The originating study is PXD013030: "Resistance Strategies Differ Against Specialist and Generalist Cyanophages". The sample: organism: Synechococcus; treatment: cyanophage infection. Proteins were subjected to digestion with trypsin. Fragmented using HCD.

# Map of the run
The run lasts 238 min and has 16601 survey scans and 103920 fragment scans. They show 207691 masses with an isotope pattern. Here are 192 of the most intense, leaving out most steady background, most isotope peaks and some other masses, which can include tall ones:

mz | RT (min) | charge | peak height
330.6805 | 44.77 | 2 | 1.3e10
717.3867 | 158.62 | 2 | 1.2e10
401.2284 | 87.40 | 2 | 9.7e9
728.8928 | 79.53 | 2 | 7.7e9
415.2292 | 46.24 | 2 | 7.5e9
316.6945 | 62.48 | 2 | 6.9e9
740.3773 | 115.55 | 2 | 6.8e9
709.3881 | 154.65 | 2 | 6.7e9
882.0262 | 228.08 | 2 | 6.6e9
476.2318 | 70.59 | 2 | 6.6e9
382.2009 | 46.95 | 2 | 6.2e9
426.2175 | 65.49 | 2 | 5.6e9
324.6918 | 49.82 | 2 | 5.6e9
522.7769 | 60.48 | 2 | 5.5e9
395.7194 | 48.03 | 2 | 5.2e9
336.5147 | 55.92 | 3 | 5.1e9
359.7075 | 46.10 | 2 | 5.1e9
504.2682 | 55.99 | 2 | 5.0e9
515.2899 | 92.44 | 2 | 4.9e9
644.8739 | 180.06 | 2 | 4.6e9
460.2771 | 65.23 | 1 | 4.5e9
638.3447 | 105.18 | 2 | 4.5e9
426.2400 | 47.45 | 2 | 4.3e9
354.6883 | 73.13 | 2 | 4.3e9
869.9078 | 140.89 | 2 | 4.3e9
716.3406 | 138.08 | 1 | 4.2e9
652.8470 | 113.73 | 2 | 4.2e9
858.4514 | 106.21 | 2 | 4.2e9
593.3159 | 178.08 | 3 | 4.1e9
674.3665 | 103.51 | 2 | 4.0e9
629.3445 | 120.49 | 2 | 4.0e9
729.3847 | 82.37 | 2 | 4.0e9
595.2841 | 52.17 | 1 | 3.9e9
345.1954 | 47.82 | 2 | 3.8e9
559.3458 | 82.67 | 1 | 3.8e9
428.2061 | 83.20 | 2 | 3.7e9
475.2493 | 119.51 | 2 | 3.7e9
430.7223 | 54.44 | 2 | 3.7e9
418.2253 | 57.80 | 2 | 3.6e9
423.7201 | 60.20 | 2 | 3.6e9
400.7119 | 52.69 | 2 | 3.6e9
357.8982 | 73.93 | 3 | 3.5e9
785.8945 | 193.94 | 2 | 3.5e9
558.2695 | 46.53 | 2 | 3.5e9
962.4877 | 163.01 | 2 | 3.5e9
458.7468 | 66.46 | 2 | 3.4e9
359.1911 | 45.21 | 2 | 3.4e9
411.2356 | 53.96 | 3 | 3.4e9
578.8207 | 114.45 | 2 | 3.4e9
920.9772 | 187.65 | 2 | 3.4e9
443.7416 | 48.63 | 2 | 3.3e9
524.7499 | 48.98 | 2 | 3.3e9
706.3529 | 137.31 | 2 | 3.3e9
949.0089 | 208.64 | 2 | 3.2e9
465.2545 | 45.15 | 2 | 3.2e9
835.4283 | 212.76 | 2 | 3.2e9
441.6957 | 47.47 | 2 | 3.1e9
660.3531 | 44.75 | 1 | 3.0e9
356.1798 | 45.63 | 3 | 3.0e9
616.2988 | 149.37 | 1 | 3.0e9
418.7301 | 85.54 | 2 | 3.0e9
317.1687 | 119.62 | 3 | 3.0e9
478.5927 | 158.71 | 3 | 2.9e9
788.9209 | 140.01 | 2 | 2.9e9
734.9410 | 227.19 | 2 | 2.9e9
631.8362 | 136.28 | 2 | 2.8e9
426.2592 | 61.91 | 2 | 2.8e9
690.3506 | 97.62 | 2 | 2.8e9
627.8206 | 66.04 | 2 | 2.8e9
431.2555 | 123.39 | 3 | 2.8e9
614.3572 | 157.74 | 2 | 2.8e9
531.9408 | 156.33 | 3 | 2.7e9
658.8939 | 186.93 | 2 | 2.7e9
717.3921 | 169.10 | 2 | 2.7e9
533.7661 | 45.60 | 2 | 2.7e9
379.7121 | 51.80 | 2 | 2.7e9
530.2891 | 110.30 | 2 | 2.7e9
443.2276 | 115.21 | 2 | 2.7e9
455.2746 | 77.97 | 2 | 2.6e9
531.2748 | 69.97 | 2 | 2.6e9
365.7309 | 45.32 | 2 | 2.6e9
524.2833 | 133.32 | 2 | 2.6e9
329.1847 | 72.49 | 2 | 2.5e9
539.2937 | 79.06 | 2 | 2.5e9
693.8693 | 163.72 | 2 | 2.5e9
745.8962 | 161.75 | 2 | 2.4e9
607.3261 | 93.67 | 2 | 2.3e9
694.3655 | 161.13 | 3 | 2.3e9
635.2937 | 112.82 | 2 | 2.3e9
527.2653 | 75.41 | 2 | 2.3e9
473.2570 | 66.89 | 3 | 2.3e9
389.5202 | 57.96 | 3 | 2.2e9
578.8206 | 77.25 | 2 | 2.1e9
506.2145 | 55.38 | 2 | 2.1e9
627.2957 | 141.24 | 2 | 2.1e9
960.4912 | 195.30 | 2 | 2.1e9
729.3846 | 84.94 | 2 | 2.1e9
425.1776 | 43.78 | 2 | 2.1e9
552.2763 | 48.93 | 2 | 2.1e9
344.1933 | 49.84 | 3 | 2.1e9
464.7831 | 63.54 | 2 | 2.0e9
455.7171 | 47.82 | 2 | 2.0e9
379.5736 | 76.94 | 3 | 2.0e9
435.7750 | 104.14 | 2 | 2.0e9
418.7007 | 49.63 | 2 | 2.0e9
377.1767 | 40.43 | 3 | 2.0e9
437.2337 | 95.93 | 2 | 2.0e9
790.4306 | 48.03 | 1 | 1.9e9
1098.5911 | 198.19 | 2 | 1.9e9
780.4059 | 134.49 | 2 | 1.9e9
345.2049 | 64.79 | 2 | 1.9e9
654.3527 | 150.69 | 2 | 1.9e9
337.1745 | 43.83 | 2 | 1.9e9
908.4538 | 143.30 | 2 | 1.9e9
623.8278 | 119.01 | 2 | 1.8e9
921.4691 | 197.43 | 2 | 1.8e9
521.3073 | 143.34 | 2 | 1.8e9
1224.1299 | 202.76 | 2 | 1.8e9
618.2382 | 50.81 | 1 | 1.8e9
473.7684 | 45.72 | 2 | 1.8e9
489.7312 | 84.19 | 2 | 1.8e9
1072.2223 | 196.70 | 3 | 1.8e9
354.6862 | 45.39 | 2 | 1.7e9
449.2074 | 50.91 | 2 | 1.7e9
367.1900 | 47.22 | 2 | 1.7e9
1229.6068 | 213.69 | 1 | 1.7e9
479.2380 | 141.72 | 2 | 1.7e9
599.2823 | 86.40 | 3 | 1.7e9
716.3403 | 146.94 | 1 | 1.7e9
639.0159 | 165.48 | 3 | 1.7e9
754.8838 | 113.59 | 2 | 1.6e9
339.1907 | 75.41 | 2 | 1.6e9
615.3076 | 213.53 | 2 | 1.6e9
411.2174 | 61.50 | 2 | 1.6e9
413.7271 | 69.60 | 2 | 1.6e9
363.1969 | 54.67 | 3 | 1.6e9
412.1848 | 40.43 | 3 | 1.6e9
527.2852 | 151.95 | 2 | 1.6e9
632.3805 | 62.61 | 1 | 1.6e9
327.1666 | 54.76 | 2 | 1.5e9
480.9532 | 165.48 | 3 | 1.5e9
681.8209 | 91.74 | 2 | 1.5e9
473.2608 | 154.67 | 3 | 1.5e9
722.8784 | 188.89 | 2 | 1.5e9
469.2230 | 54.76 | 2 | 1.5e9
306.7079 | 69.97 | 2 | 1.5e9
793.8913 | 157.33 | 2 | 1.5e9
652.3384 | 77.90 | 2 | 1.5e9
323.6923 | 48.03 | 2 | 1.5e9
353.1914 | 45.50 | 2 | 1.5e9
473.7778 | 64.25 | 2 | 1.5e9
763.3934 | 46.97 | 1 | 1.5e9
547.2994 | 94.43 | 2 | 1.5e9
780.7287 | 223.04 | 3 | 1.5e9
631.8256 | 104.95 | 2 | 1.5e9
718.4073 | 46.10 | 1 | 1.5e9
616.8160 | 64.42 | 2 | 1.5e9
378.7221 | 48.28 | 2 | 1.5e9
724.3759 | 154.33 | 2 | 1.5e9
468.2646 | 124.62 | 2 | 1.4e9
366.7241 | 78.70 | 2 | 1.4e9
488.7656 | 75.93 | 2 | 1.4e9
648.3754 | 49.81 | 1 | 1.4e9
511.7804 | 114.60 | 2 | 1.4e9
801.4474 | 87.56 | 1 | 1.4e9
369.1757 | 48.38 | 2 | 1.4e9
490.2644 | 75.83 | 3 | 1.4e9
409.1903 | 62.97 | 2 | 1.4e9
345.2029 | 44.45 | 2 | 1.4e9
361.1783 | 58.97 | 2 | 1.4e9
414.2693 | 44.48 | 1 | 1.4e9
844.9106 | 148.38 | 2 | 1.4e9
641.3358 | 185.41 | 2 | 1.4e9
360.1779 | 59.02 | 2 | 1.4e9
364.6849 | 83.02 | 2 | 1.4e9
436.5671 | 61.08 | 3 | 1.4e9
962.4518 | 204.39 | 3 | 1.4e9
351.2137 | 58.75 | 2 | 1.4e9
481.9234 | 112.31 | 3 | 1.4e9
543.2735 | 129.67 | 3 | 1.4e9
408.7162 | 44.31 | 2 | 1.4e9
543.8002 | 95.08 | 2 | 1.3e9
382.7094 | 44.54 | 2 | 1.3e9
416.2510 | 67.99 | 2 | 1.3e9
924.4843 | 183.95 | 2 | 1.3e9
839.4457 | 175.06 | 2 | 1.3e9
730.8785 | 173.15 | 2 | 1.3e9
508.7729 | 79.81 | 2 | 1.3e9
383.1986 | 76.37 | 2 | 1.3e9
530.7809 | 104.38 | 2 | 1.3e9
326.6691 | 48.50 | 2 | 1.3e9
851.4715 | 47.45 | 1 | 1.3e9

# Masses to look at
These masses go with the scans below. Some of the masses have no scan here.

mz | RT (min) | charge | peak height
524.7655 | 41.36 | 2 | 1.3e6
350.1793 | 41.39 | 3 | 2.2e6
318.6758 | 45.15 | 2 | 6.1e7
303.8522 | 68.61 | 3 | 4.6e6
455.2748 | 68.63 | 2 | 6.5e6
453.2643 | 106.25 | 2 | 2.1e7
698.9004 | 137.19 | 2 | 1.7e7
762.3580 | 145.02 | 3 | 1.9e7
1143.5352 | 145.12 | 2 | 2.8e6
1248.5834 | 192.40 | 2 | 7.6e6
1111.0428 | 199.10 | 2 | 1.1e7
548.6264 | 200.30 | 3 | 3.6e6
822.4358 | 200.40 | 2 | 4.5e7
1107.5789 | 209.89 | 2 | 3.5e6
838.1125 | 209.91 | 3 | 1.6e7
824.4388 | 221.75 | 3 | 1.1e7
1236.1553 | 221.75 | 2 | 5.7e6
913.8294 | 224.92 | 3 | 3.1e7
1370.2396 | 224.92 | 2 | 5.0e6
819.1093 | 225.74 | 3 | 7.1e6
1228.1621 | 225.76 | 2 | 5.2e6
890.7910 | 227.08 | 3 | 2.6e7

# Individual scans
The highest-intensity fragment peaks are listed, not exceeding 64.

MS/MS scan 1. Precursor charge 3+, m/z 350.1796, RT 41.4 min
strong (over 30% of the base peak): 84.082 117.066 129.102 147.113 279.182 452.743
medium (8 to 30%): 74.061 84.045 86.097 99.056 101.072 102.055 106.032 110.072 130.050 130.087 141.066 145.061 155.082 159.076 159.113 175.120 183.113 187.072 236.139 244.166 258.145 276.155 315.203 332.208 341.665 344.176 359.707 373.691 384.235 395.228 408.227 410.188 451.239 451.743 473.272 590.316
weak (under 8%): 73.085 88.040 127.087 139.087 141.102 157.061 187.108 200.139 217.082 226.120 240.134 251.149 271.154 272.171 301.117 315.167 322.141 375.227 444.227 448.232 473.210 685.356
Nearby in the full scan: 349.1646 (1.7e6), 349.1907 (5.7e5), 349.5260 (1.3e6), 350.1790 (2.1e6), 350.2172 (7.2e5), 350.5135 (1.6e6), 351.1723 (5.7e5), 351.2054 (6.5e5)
Proposed peptides:
1. GSDAKSQVEK	near certain
Fragment annotation:
147.113	y1
74.061	y1²⁺
276.155	y2
375.227	y3
590.316	y5
359.707	y6²⁺
395.228	y7²⁺
452.743	y8²⁺
145.061	b2
129.102	y1-H2O
130.087	y1-NH3
258.145	y2-H2O
444.227	y8-NH3²⁺
117.066	a2
344.176	parent-H2O³⁺
315.167	internal DAK
84.045	Imm-E-H2O
84.082	Imm-K-NH3
88.040	Imm-D
101.072	Imm-Q
102.055	Imm-E

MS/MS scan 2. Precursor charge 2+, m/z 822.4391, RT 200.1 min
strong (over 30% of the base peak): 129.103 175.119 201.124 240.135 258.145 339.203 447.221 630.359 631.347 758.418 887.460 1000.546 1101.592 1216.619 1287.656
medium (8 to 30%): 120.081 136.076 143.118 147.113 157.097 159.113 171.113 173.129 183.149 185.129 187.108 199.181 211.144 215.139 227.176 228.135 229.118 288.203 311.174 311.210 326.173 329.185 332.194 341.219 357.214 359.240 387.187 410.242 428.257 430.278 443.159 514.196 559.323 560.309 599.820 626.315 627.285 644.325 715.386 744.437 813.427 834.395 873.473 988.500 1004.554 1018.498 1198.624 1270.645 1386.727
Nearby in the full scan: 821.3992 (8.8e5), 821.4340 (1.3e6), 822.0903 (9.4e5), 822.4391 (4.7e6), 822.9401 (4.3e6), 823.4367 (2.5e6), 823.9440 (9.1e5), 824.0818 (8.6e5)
Proposed peptides:
1. GVTVADTIEQAEAAIR	near certain
Fragment annotation:
175.119	y1
288.203	y2
359.240	y3
430.278	y4
559.323	y5
630.359	y6
758.418	y7
887.460	y8
1000.546	y9
1101.592	y10
1216.619	y11
1287.656	y12
1386.727	y13
157.097	b2
258.145	b3
357.214	b4
644.325	b7
240.135	b3-H2O
339.203	b4-H2O
410.242	b5-H2O
626.315	b7-H2O
129.103	a2
813.427	parent-H2O²⁺
143.118	internal VA-CO
171.113	internal VA
173.129	internal VT-CO
185.129	internal AI
201.124	internal VT
215.139	internal TI
387.187	internal TVAD

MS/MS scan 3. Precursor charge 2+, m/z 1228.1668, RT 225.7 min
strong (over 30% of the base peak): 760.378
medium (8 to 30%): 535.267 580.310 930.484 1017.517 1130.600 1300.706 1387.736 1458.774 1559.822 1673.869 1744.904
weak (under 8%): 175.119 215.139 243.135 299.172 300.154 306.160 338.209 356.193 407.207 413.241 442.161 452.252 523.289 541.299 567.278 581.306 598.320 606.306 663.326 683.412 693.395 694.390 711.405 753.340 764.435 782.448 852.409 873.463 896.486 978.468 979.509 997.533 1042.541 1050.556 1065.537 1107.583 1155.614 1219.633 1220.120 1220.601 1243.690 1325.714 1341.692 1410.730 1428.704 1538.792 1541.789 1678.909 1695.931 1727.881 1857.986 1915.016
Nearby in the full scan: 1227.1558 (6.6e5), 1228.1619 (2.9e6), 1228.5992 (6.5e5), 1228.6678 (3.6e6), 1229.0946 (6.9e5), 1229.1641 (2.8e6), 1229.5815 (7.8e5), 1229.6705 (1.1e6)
Proposed peptides:
1. ELIGQGIANTASGLLSGLPGAGATMR	very likely
Fragment annotation:
175.119	y1
306.160	y2
407.207	y3
535.267	y5
606.306	y6
663.326	y7
760.378	y8
873.463	y9
930.484	y10
1017.517	y11
1130.600	y12
1243.690	y13
1300.706	y14
1387.736	y15
1458.774	y16
1559.822	y17
1673.869	y18
1744.904	y19
1857.986	y20
1915.016	y21
1050.556	y23²⁺
243.135	b2
413.241	b4
541.299	b5
598.320	b6
711.405	b7
782.448	b8
896.486	b9
997.533	b10
1325.714	b14
1695.931	b18
1727.881	y19-NH3
338.209	b3-H2O
523.289	b5-H2O
580.310	b6-H2O
693.395	b7-H2O
764.435	b8-H2O
1678.909	b18-NH3
215.139	a2
683.412	a7
1219.633	parent-NH3²⁺
299.172	internal IGQ
356.193	internal IGQG

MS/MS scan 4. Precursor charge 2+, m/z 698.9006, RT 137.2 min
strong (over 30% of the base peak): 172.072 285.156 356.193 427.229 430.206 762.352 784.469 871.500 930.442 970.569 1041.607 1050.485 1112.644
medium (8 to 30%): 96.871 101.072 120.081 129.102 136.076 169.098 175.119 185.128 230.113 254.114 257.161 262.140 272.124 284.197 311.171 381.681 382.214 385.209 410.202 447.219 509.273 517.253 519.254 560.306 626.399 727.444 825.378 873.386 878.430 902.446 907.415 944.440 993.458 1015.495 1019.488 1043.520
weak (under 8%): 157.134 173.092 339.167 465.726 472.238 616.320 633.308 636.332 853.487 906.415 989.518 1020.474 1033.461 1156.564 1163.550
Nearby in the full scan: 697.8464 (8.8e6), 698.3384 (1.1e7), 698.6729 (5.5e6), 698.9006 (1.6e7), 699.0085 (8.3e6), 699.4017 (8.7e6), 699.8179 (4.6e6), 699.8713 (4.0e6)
Proposed peptides:
1. (cam)-GGIAAVSGTPVAALR	likely
Fragment annotation:
175.119	y1
626.399	y6
727.444	y7
784.469	y8
871.500	y9
970.569	y10
1041.607	y11
1112.644	y12
172.072	b2
285.156	b3
356.193	b4
427.229	b5
853.487	y9-H2O
257.161	a3
157.134	internal IA-CO
185.128	internal IA

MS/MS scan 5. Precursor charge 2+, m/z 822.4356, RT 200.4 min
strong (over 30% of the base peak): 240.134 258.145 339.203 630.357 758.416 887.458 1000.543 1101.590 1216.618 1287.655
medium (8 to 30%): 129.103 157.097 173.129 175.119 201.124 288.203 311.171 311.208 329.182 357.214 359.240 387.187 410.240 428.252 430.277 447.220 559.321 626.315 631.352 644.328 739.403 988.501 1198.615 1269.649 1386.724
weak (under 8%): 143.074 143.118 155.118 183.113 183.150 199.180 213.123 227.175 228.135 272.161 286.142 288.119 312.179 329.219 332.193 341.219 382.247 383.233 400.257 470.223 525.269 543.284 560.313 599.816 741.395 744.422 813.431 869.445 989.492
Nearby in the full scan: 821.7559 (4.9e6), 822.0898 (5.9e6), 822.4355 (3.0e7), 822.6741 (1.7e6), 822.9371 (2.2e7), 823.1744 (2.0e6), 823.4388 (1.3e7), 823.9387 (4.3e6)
Same precursor as scan 2 and at about the same time. Shared peaks include scan 2's y6, y7, y8, y9, y10, y11, y12 and y13.
Proposed peptides:
1. GVTVADTIEQAEAAIR	near certain
Fragment annotation:
175.119	y1
288.203	y2
359.240	y3
430.277	y4
559.321	y5
630.357	y6
758.416	y7
887.458	y8
1000.543	y9
1101.590	y10
1216.618	y11
1287.655	y12
1386.724	y13
157.097	b2
258.145	b3
357.214	b4
428.252	b5
644.328	b7
741.395	y7-NH3
869.445	y8-H2O
1198.615	y11-H2O
1269.649	y12-H2O
240.134	b3-H2O
339.203	b4-H2O
410.240	b5-H2O
525.269	b6-H2O
626.315	b7-H2O
739.403	b8-H2O
129.103	a2
329.219	a4
400.257	a5
813.431	parent-H2O²⁺
173.129	internal VT-CO
183.113	internal VT-H2O
201.124	internal VT
272.161	internal TVA
286.142	internal VAD
288.119	internal ADT
387.187	internal TVAD

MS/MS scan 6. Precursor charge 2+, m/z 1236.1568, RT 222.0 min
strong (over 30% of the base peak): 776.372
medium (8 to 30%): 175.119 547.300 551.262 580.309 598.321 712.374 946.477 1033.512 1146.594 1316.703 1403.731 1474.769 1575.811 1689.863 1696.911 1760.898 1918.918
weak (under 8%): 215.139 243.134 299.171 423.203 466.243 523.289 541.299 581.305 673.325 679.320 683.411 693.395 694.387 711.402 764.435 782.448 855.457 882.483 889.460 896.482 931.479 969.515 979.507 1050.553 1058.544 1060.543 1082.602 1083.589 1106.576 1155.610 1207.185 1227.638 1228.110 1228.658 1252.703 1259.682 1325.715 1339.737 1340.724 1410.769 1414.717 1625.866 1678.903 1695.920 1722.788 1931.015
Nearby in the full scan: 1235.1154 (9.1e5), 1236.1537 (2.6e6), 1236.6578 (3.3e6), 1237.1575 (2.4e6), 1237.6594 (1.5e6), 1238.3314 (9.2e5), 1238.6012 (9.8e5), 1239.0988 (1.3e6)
Compared with scan 3, this peptide measures about 15.98 Da heavier. Recurring here: that scan's b5, b6, b7, b8, b9, b14, b18 and y1. Shifted by that mass: scan 3's y7 to 679.320, y8 to 776.372, y9 to 889.460, y10 to 946.477, y11 to 1033.512.
Proposed peptides:
1. ELIGQGIANTASGLLSGLPGAGATM(ox)R	near certain
Fragment annotation:
175.119	y1
423.203	y3
551.262	y5
679.320	y7
776.372	y8
889.460	y9
946.477	y10
1033.512	y11
1146.594	y12
1259.682	y13
1316.703	y14
1403.731	y15
1474.769	y16
1575.811	y17
1689.863	y18
1760.898	y19
1931.015	y21
1058.544	y23²⁺
243.134	b2
541.299	b5
598.321	b6
711.402	b7
782.448	b8
896.482	b9
1155.610	b12
1325.715	b14
1695.920	b18
712.374	y8-CH4SO
882.483	y10-CH4SO
969.515	y11-CH4SO
1082.602	y12-CH4SO
1252.703	y14-CH4SO
1339.737	y15-CH4SO
1410.769	y16-CH4SO
1625.866	y18-CH4SO
1106.576	y24-NH3²⁺
523.289	b5-H2O
580.309	b6-H2O
693.395	b7-H2O
764.435	b8-H2O
1050.553	b11-H2O
1678.903	b18-NH3
215.139	a2
683.411	a7
1227.638	parent-NH3²⁺
299.171	internal IGQ

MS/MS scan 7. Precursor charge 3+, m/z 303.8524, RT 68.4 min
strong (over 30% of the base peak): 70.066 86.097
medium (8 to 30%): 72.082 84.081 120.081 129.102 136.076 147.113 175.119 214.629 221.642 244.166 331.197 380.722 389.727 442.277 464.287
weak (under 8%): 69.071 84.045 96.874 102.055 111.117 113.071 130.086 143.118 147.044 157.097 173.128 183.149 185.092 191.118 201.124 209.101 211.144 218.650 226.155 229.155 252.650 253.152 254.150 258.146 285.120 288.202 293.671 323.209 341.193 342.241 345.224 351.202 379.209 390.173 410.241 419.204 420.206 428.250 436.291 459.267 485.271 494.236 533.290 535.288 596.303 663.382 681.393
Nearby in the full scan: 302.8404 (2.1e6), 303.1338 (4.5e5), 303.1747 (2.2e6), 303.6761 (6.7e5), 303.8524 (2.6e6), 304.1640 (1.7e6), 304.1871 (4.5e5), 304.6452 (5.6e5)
Proposed peptides:
1. IPLTGPSPK	near certain
Fragment annotation:
147.113	y1
244.166	y2
331.197	y3
428.250	y4
214.629	y4²⁺
485.271	y5
211.144	b2
129.102	y1-H2O
130.086	y1-NH3
226.155	y2-H2O
157.097	y3-H2O²⁺
410.241	y4-H2O
681.393	y7-H2O
389.727	y8-H2O²⁺
464.287	b5-H2O
183.149	a2
185.092	internal PS
70.066	Imm-P
84.081	Imm-K-NH3
86.097	Imm-L/I

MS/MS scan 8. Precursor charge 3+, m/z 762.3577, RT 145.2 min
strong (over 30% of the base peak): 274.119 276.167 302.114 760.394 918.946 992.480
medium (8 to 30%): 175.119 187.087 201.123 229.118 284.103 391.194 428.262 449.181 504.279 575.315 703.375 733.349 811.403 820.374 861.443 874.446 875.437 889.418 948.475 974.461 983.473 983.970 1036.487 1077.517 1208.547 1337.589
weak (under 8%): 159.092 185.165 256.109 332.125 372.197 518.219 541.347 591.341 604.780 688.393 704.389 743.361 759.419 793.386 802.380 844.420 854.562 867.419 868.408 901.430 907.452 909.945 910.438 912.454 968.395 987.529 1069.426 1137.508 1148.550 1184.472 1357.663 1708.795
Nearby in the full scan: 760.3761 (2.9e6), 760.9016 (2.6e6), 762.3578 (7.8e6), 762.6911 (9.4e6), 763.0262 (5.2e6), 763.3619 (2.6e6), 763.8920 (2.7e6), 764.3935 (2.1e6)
Proposed peptides:
1. DWFSQRPGYAESTGQAIDTR	near certain
Fragment annotation:
175.119	y1
276.167	y2
391.194	y3
504.279	y4
575.315	y5
703.375	y6
760.394	y7
861.443	y8
948.475	y9
1077.517	y10
1148.550	y11
733.349	y14²⁺
811.403	y15²⁺
875.437	y16²⁺
918.946	y17²⁺
992.480	y18²⁺
302.114	b2
449.181	b3
820.374	b6
1137.508	b9
1208.547	b10
604.780	b10²⁺
1337.589	b11
743.361	y7-NH3
844.420	y8-NH3
909.945	y17-H2O²⁺
910.438	y17-NH3²⁺
983.473	y18-H2O²⁺
983.970	y18-NH3²⁺
284.103	b2-H2O
274.119	a2
201.123	internal ID-CO
229.118	internal ID
372.197	internal SQR
159.092	Imm-W

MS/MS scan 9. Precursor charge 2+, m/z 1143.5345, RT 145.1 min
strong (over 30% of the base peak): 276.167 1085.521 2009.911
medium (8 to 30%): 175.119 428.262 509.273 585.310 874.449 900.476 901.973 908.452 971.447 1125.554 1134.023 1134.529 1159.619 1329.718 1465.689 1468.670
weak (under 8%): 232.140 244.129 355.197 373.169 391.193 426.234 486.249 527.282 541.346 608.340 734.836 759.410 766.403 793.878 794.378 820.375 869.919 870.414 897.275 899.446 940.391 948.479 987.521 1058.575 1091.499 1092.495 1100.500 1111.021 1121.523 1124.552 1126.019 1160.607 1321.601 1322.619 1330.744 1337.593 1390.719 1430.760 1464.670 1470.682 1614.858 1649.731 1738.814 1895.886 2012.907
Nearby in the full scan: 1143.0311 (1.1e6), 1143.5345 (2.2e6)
Proposed peptides:
1. DWFSQRPGYAESTGQAIDTR selected as M+1	very likely
Fragment annotation:
175.119	y1
276.167	y2
391.193	y3
948.479	y9
1465.689	y14
1085.521	y19²⁺
820.375	b6
1337.593	b11
2009.911	b18
1134.023	parent-H2O²⁺
1134.529	parent-NH3²⁺

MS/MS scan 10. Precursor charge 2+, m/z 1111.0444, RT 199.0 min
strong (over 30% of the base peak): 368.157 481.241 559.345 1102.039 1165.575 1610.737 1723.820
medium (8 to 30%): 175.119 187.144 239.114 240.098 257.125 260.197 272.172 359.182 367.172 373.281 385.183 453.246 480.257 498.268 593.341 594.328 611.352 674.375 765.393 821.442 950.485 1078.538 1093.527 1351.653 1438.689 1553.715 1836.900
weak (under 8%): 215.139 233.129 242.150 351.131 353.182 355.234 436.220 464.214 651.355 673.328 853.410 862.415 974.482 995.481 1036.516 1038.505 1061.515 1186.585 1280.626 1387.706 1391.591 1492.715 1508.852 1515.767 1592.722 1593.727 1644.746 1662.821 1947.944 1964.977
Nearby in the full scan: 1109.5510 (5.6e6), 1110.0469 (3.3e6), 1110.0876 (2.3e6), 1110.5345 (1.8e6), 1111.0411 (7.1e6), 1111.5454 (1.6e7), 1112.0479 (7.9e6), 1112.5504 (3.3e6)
Proposed peptides:
1. QQQLLGDSWSQEFDGELIK	near certain
Fragment annotation:
260.197	y2
373.281	y3
559.345	y5
674.375	y6
821.442	y7
950.485	y8
1078.538	y9
1165.575	y10
1351.653	y11
1438.689	y12
1553.715	y13
1610.737	y14
1723.820	y15
862.415	y15²⁺
1836.900	y16
1964.977	y17
257.125	b2
385.183	b3
498.268	b4
611.352	b5
1061.515	y9-NH3
1592.722	y14-H2O
1947.944	y17-NH3
239.114	b2-H2O
240.098	b2-NH3
367.172	b3-H2O
368.157	b3-NH3
480.257	b4-H2O
481.241	b4-NH3
593.341	b5-H2O
594.328	b5-NH3
765.393	b7-H2O
853.410	b8-NH3
1038.505	b9-H2O
1644.746	b14-H2O
1102.039	parent-H2O²⁺
242.150	internal QL
355.234	internal QLL
1593.727	y14-H2O 13C

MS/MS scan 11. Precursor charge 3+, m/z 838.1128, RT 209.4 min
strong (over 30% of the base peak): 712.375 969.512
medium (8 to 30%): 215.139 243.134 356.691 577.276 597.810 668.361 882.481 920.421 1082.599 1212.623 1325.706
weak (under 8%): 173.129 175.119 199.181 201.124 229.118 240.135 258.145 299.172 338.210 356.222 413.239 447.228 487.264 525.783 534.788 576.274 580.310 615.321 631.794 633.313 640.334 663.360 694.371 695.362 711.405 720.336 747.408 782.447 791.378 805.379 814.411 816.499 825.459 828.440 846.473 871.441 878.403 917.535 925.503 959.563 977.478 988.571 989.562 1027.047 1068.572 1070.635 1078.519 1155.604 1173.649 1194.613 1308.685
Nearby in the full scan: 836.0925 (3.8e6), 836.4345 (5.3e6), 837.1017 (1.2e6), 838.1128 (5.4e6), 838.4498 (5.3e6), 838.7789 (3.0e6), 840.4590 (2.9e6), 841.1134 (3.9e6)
Proposed peptides:
1. ELIGQGIANTASGLLSGLPGAGATM(cam)R	long shot
Fragment annotation:
175.119	y1
720.336	y7
243.134	b2
356.222	b3
413.239	b4
711.405	b7
782.447	b8
1068.572	b11
1155.604	b12
1212.623	b13
1325.706	b14
338.210	b3-H2O
580.310	b6-H2O
694.371	b7-NH3
1194.613	b13-H2O
1308.685	b14-NH3
215.139	a2
240.135	internal SGL-H2O
258.145	internal SGL
299.172	internal IGQ

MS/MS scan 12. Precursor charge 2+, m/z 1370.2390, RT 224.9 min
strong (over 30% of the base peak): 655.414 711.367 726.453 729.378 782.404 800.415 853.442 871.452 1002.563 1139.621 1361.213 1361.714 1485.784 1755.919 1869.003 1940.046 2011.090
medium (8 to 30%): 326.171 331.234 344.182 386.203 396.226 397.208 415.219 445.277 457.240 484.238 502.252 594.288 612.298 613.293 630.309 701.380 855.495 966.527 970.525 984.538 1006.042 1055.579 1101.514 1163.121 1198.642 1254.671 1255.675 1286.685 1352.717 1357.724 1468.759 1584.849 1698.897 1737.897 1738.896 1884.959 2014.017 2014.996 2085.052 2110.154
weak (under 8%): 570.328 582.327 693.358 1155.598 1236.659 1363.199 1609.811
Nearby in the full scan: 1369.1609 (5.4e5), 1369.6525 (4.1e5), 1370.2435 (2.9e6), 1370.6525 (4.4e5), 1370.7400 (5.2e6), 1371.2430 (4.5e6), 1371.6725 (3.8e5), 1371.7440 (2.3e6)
Proposed peptides:
1. ETLASQVAALGNVQAFHFEAPLNALK	very likely
Fragment annotation:
331.234	y3
445.277	y4
655.414	y6
726.453	y7
855.495	y8
1002.563	y9
1139.621	y10
1286.685	y11
1357.724	y12
1485.784	y13
1584.849	y14
1698.897	y15
1755.919	y16
1869.003	y17
1940.046	y18
970.525	y18²⁺
2011.090	y19
1006.042	y19²⁺
2110.154	y20
1055.579	y20²⁺
1163.121	y22²⁺
1198.642	y23²⁺
344.182	b3
415.219	b4
502.252	b5
630.309	b6
729.378	b7
800.415	b8
871.452	b9
984.538	b10
1155.598	b12
1254.671	b13
1737.897	b17
1884.959	b18
2014.017	b19
2085.052	b20
1468.759	y13-NH3
1738.896	y16-NH3
326.171	b3-H2O
397.208	b4-H2O
484.238	b5-H2O
612.298	b6-H2O
711.367	b7-H2O
782.404	b8-H2O
853.442	b9-H2O
966.527	b10-H2O
1236.659	b13-H2O
701.380	a7
1361.213	parent-H2O²⁺
1361.714	parent-NH3²⁺
386.203	internal ASQV
396.226	internal APLN
1255.675	b13 13C

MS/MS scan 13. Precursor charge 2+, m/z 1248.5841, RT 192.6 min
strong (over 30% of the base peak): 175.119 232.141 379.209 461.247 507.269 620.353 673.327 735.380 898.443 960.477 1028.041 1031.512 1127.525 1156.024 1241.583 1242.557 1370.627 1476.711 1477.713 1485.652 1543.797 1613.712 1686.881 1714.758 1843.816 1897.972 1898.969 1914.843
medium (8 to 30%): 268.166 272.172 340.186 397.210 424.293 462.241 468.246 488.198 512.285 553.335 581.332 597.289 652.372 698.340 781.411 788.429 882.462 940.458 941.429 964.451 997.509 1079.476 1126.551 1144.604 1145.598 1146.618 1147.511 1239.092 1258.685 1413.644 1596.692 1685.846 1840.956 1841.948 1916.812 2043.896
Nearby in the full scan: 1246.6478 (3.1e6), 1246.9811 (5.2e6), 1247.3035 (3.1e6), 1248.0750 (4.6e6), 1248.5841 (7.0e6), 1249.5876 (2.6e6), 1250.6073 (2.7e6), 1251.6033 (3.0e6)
Proposed peptides:
1. AIGPLEAETQDEDEVYDLQFGR selected as M+1	near certain
Fragment annotation:
175.119	y1
232.141	y2
379.209	y3
507.269	y4
620.353	y5
735.380	y6
898.443	y7
997.509	y8
1126.551	y9
1241.583	y10
1370.627	y11
1485.652	y12
1613.712	y13
1714.758	y14
1843.816	y15
1914.843	y16
2043.896	y17
1156.024	y20²⁺
581.332	b6
652.372	b7
781.411	b8
882.462	b9
1596.692	y13-NH3
1147.511	y20-NH3²⁺
553.335	a6
1239.092	parent-H2O²⁺
268.166	internal IGP
340.186	internal PLE
397.210	internal GPLE

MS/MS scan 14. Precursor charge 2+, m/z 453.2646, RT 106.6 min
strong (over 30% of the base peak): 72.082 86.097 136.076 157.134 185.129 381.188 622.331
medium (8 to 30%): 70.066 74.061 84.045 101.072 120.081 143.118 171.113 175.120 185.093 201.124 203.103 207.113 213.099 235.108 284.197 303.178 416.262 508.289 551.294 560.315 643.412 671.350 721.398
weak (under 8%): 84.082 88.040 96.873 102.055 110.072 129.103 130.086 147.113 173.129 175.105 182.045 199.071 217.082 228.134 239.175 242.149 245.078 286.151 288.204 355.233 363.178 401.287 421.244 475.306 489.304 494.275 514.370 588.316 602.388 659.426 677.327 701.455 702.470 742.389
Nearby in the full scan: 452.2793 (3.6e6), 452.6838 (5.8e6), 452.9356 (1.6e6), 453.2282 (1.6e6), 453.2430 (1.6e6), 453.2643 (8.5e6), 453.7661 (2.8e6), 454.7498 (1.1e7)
Proposed peptides:
1. LAVAGLPAHG	near certain
Fragment annotation:
213.099	y2
381.188	y4
494.275	y5
551.294	y6
622.331	y7
721.398	y8
185.129	b2
284.197	b3
355.233	b4
363.178	y4-H2O
157.134	a2
143.118	internal AV-CO
171.113	internal AV
228.134	internal VAG
242.149	internal AVA
70.066	Imm-P
72.082	Imm-V
86.097	Imm-L/I
110.072	Imm-H

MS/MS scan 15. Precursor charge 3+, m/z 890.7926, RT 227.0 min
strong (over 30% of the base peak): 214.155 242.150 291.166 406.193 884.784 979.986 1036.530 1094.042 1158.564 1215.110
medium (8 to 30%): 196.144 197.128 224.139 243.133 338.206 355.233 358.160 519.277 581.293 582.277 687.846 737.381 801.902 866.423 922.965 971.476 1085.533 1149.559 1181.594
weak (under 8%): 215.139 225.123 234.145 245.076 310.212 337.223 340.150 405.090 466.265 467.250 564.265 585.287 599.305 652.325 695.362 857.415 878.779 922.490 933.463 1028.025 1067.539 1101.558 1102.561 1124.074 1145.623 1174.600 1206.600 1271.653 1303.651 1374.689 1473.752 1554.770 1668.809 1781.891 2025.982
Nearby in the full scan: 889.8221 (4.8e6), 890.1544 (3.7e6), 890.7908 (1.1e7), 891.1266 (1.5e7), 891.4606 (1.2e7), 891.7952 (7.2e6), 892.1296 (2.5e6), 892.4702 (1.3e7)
Proposed peptides:
1. QLLEDLNLEEVAEQLREEIN(deam)GSK	near certain
Fragment annotation:
234.145	y2
291.166	y3
406.193	y4
519.277	y5
933.463	y8
1174.600	y10
1303.651	y11
652.325	y11²⁺
1374.689	y12
687.846	y12²⁺
1473.752	y13
737.381	y13²⁺
801.902	y14²⁺
866.423	y15²⁺
922.965	y16²⁺
979.986	y17²⁺
1036.530	y18²⁺
1094.042	y19²⁺
1158.564	y20²⁺
1215.110	y21²⁺
1271.653	y22²⁺
242.150	b2
355.233	b3
599.305	b5
857.415	y15-H2O²⁺
971.476	y17-NH3²⁺
1085.533	y19-NH3²⁺
1149.559	y20-H2O²⁺
1206.600	y21-NH3²⁺
224.139	b2-H2O
225.123	b2-NH3
337.223	b3-H2O
338.206	b3-NH3
466.265	b4-H2O
467.250	b4-NH3
581.293	b5-H2O
582.277	b5-NH3
695.362	b6-NH3
922.490	b8-NH3
1067.539	b18-H2O²⁺
1124.074	b19-H2O²⁺
1181.594	b20-H2O²⁺
214.155	a2
884.784	parent-H2O³⁺
215.139	internal LE-CO
243.133	internal LE
245.076	internal ED
340.150	internal LED-H2O
358.160	internal LED

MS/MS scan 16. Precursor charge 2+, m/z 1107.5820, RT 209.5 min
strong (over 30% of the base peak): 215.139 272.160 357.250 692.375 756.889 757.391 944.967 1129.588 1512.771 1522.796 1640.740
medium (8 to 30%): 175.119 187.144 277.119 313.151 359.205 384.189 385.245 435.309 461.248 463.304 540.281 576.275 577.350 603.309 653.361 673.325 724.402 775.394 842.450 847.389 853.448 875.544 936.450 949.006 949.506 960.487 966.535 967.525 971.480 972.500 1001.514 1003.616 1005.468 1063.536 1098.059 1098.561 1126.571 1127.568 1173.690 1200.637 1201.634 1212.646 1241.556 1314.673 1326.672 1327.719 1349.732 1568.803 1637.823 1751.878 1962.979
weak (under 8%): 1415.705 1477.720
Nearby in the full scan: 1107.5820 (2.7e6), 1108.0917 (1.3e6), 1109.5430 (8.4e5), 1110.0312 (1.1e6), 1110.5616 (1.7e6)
Proposed peptides:
1. VLLHNDPVNTMEYVVTTLR	very likely
Fragment annotation:
175.119	y1
1326.672	y11
1522.796	y13
1637.823	y14
1751.878	y15
944.967	y16²⁺
1001.514	y17²⁺
463.304	b4
577.350	b5
692.375	b6
936.450	y16-NH3²⁺
435.309	a4

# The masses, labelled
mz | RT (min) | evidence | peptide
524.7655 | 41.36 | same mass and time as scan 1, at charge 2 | GSDAKSQVEK
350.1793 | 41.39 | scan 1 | GSDAKSQVEK
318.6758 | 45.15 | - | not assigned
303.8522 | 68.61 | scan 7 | IPLTGPSPK
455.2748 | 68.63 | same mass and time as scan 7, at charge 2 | IPLTGPSPK
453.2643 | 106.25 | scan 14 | LAVAGLPAHG
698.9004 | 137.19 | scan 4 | (cam)-GGIAAVSGTPVAALR (uncertain)
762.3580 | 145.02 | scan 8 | DWFSQRPGYAESTGQAIDTR
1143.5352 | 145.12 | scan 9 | DWFSQRPGYAESTGQAIDTR selected as M+1
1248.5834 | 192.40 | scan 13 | AIGPLEAETQDEDEVYDLQFGR selected as M+1
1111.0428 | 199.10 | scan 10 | QQQLLGDSWSQEFDGELIK
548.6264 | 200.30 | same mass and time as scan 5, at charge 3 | GVTVADTIEQAEAAIR
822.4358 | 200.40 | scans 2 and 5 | GVTVADTIEQAEAAIR
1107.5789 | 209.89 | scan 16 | VLLHNDPVNTMEYVVTTLR
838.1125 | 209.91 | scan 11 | ELIGQGIANTASGLLSGLPGAGATM(cam)R (only a guess)
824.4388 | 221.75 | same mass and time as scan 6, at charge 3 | ELIGQGIANTASGLLSGLPGAGATM(ox)R
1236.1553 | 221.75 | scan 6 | ELIGQGIANTASGLLSGLPGAGATM(ox)R
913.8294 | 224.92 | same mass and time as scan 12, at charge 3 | ETLASQVAALGNVQAFHFEAPLNALK
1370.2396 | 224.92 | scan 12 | ETLASQVAALGNVQAFHFEAPLNALK
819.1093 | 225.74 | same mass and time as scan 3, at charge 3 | ELIGQGIANTASGLLSGLPGAGATMR
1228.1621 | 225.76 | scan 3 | ELIGQGIANTASGLLSGLPGAGATMR
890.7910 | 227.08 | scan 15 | QLLEDLNLEEVAEQLREEIN(deam)GSK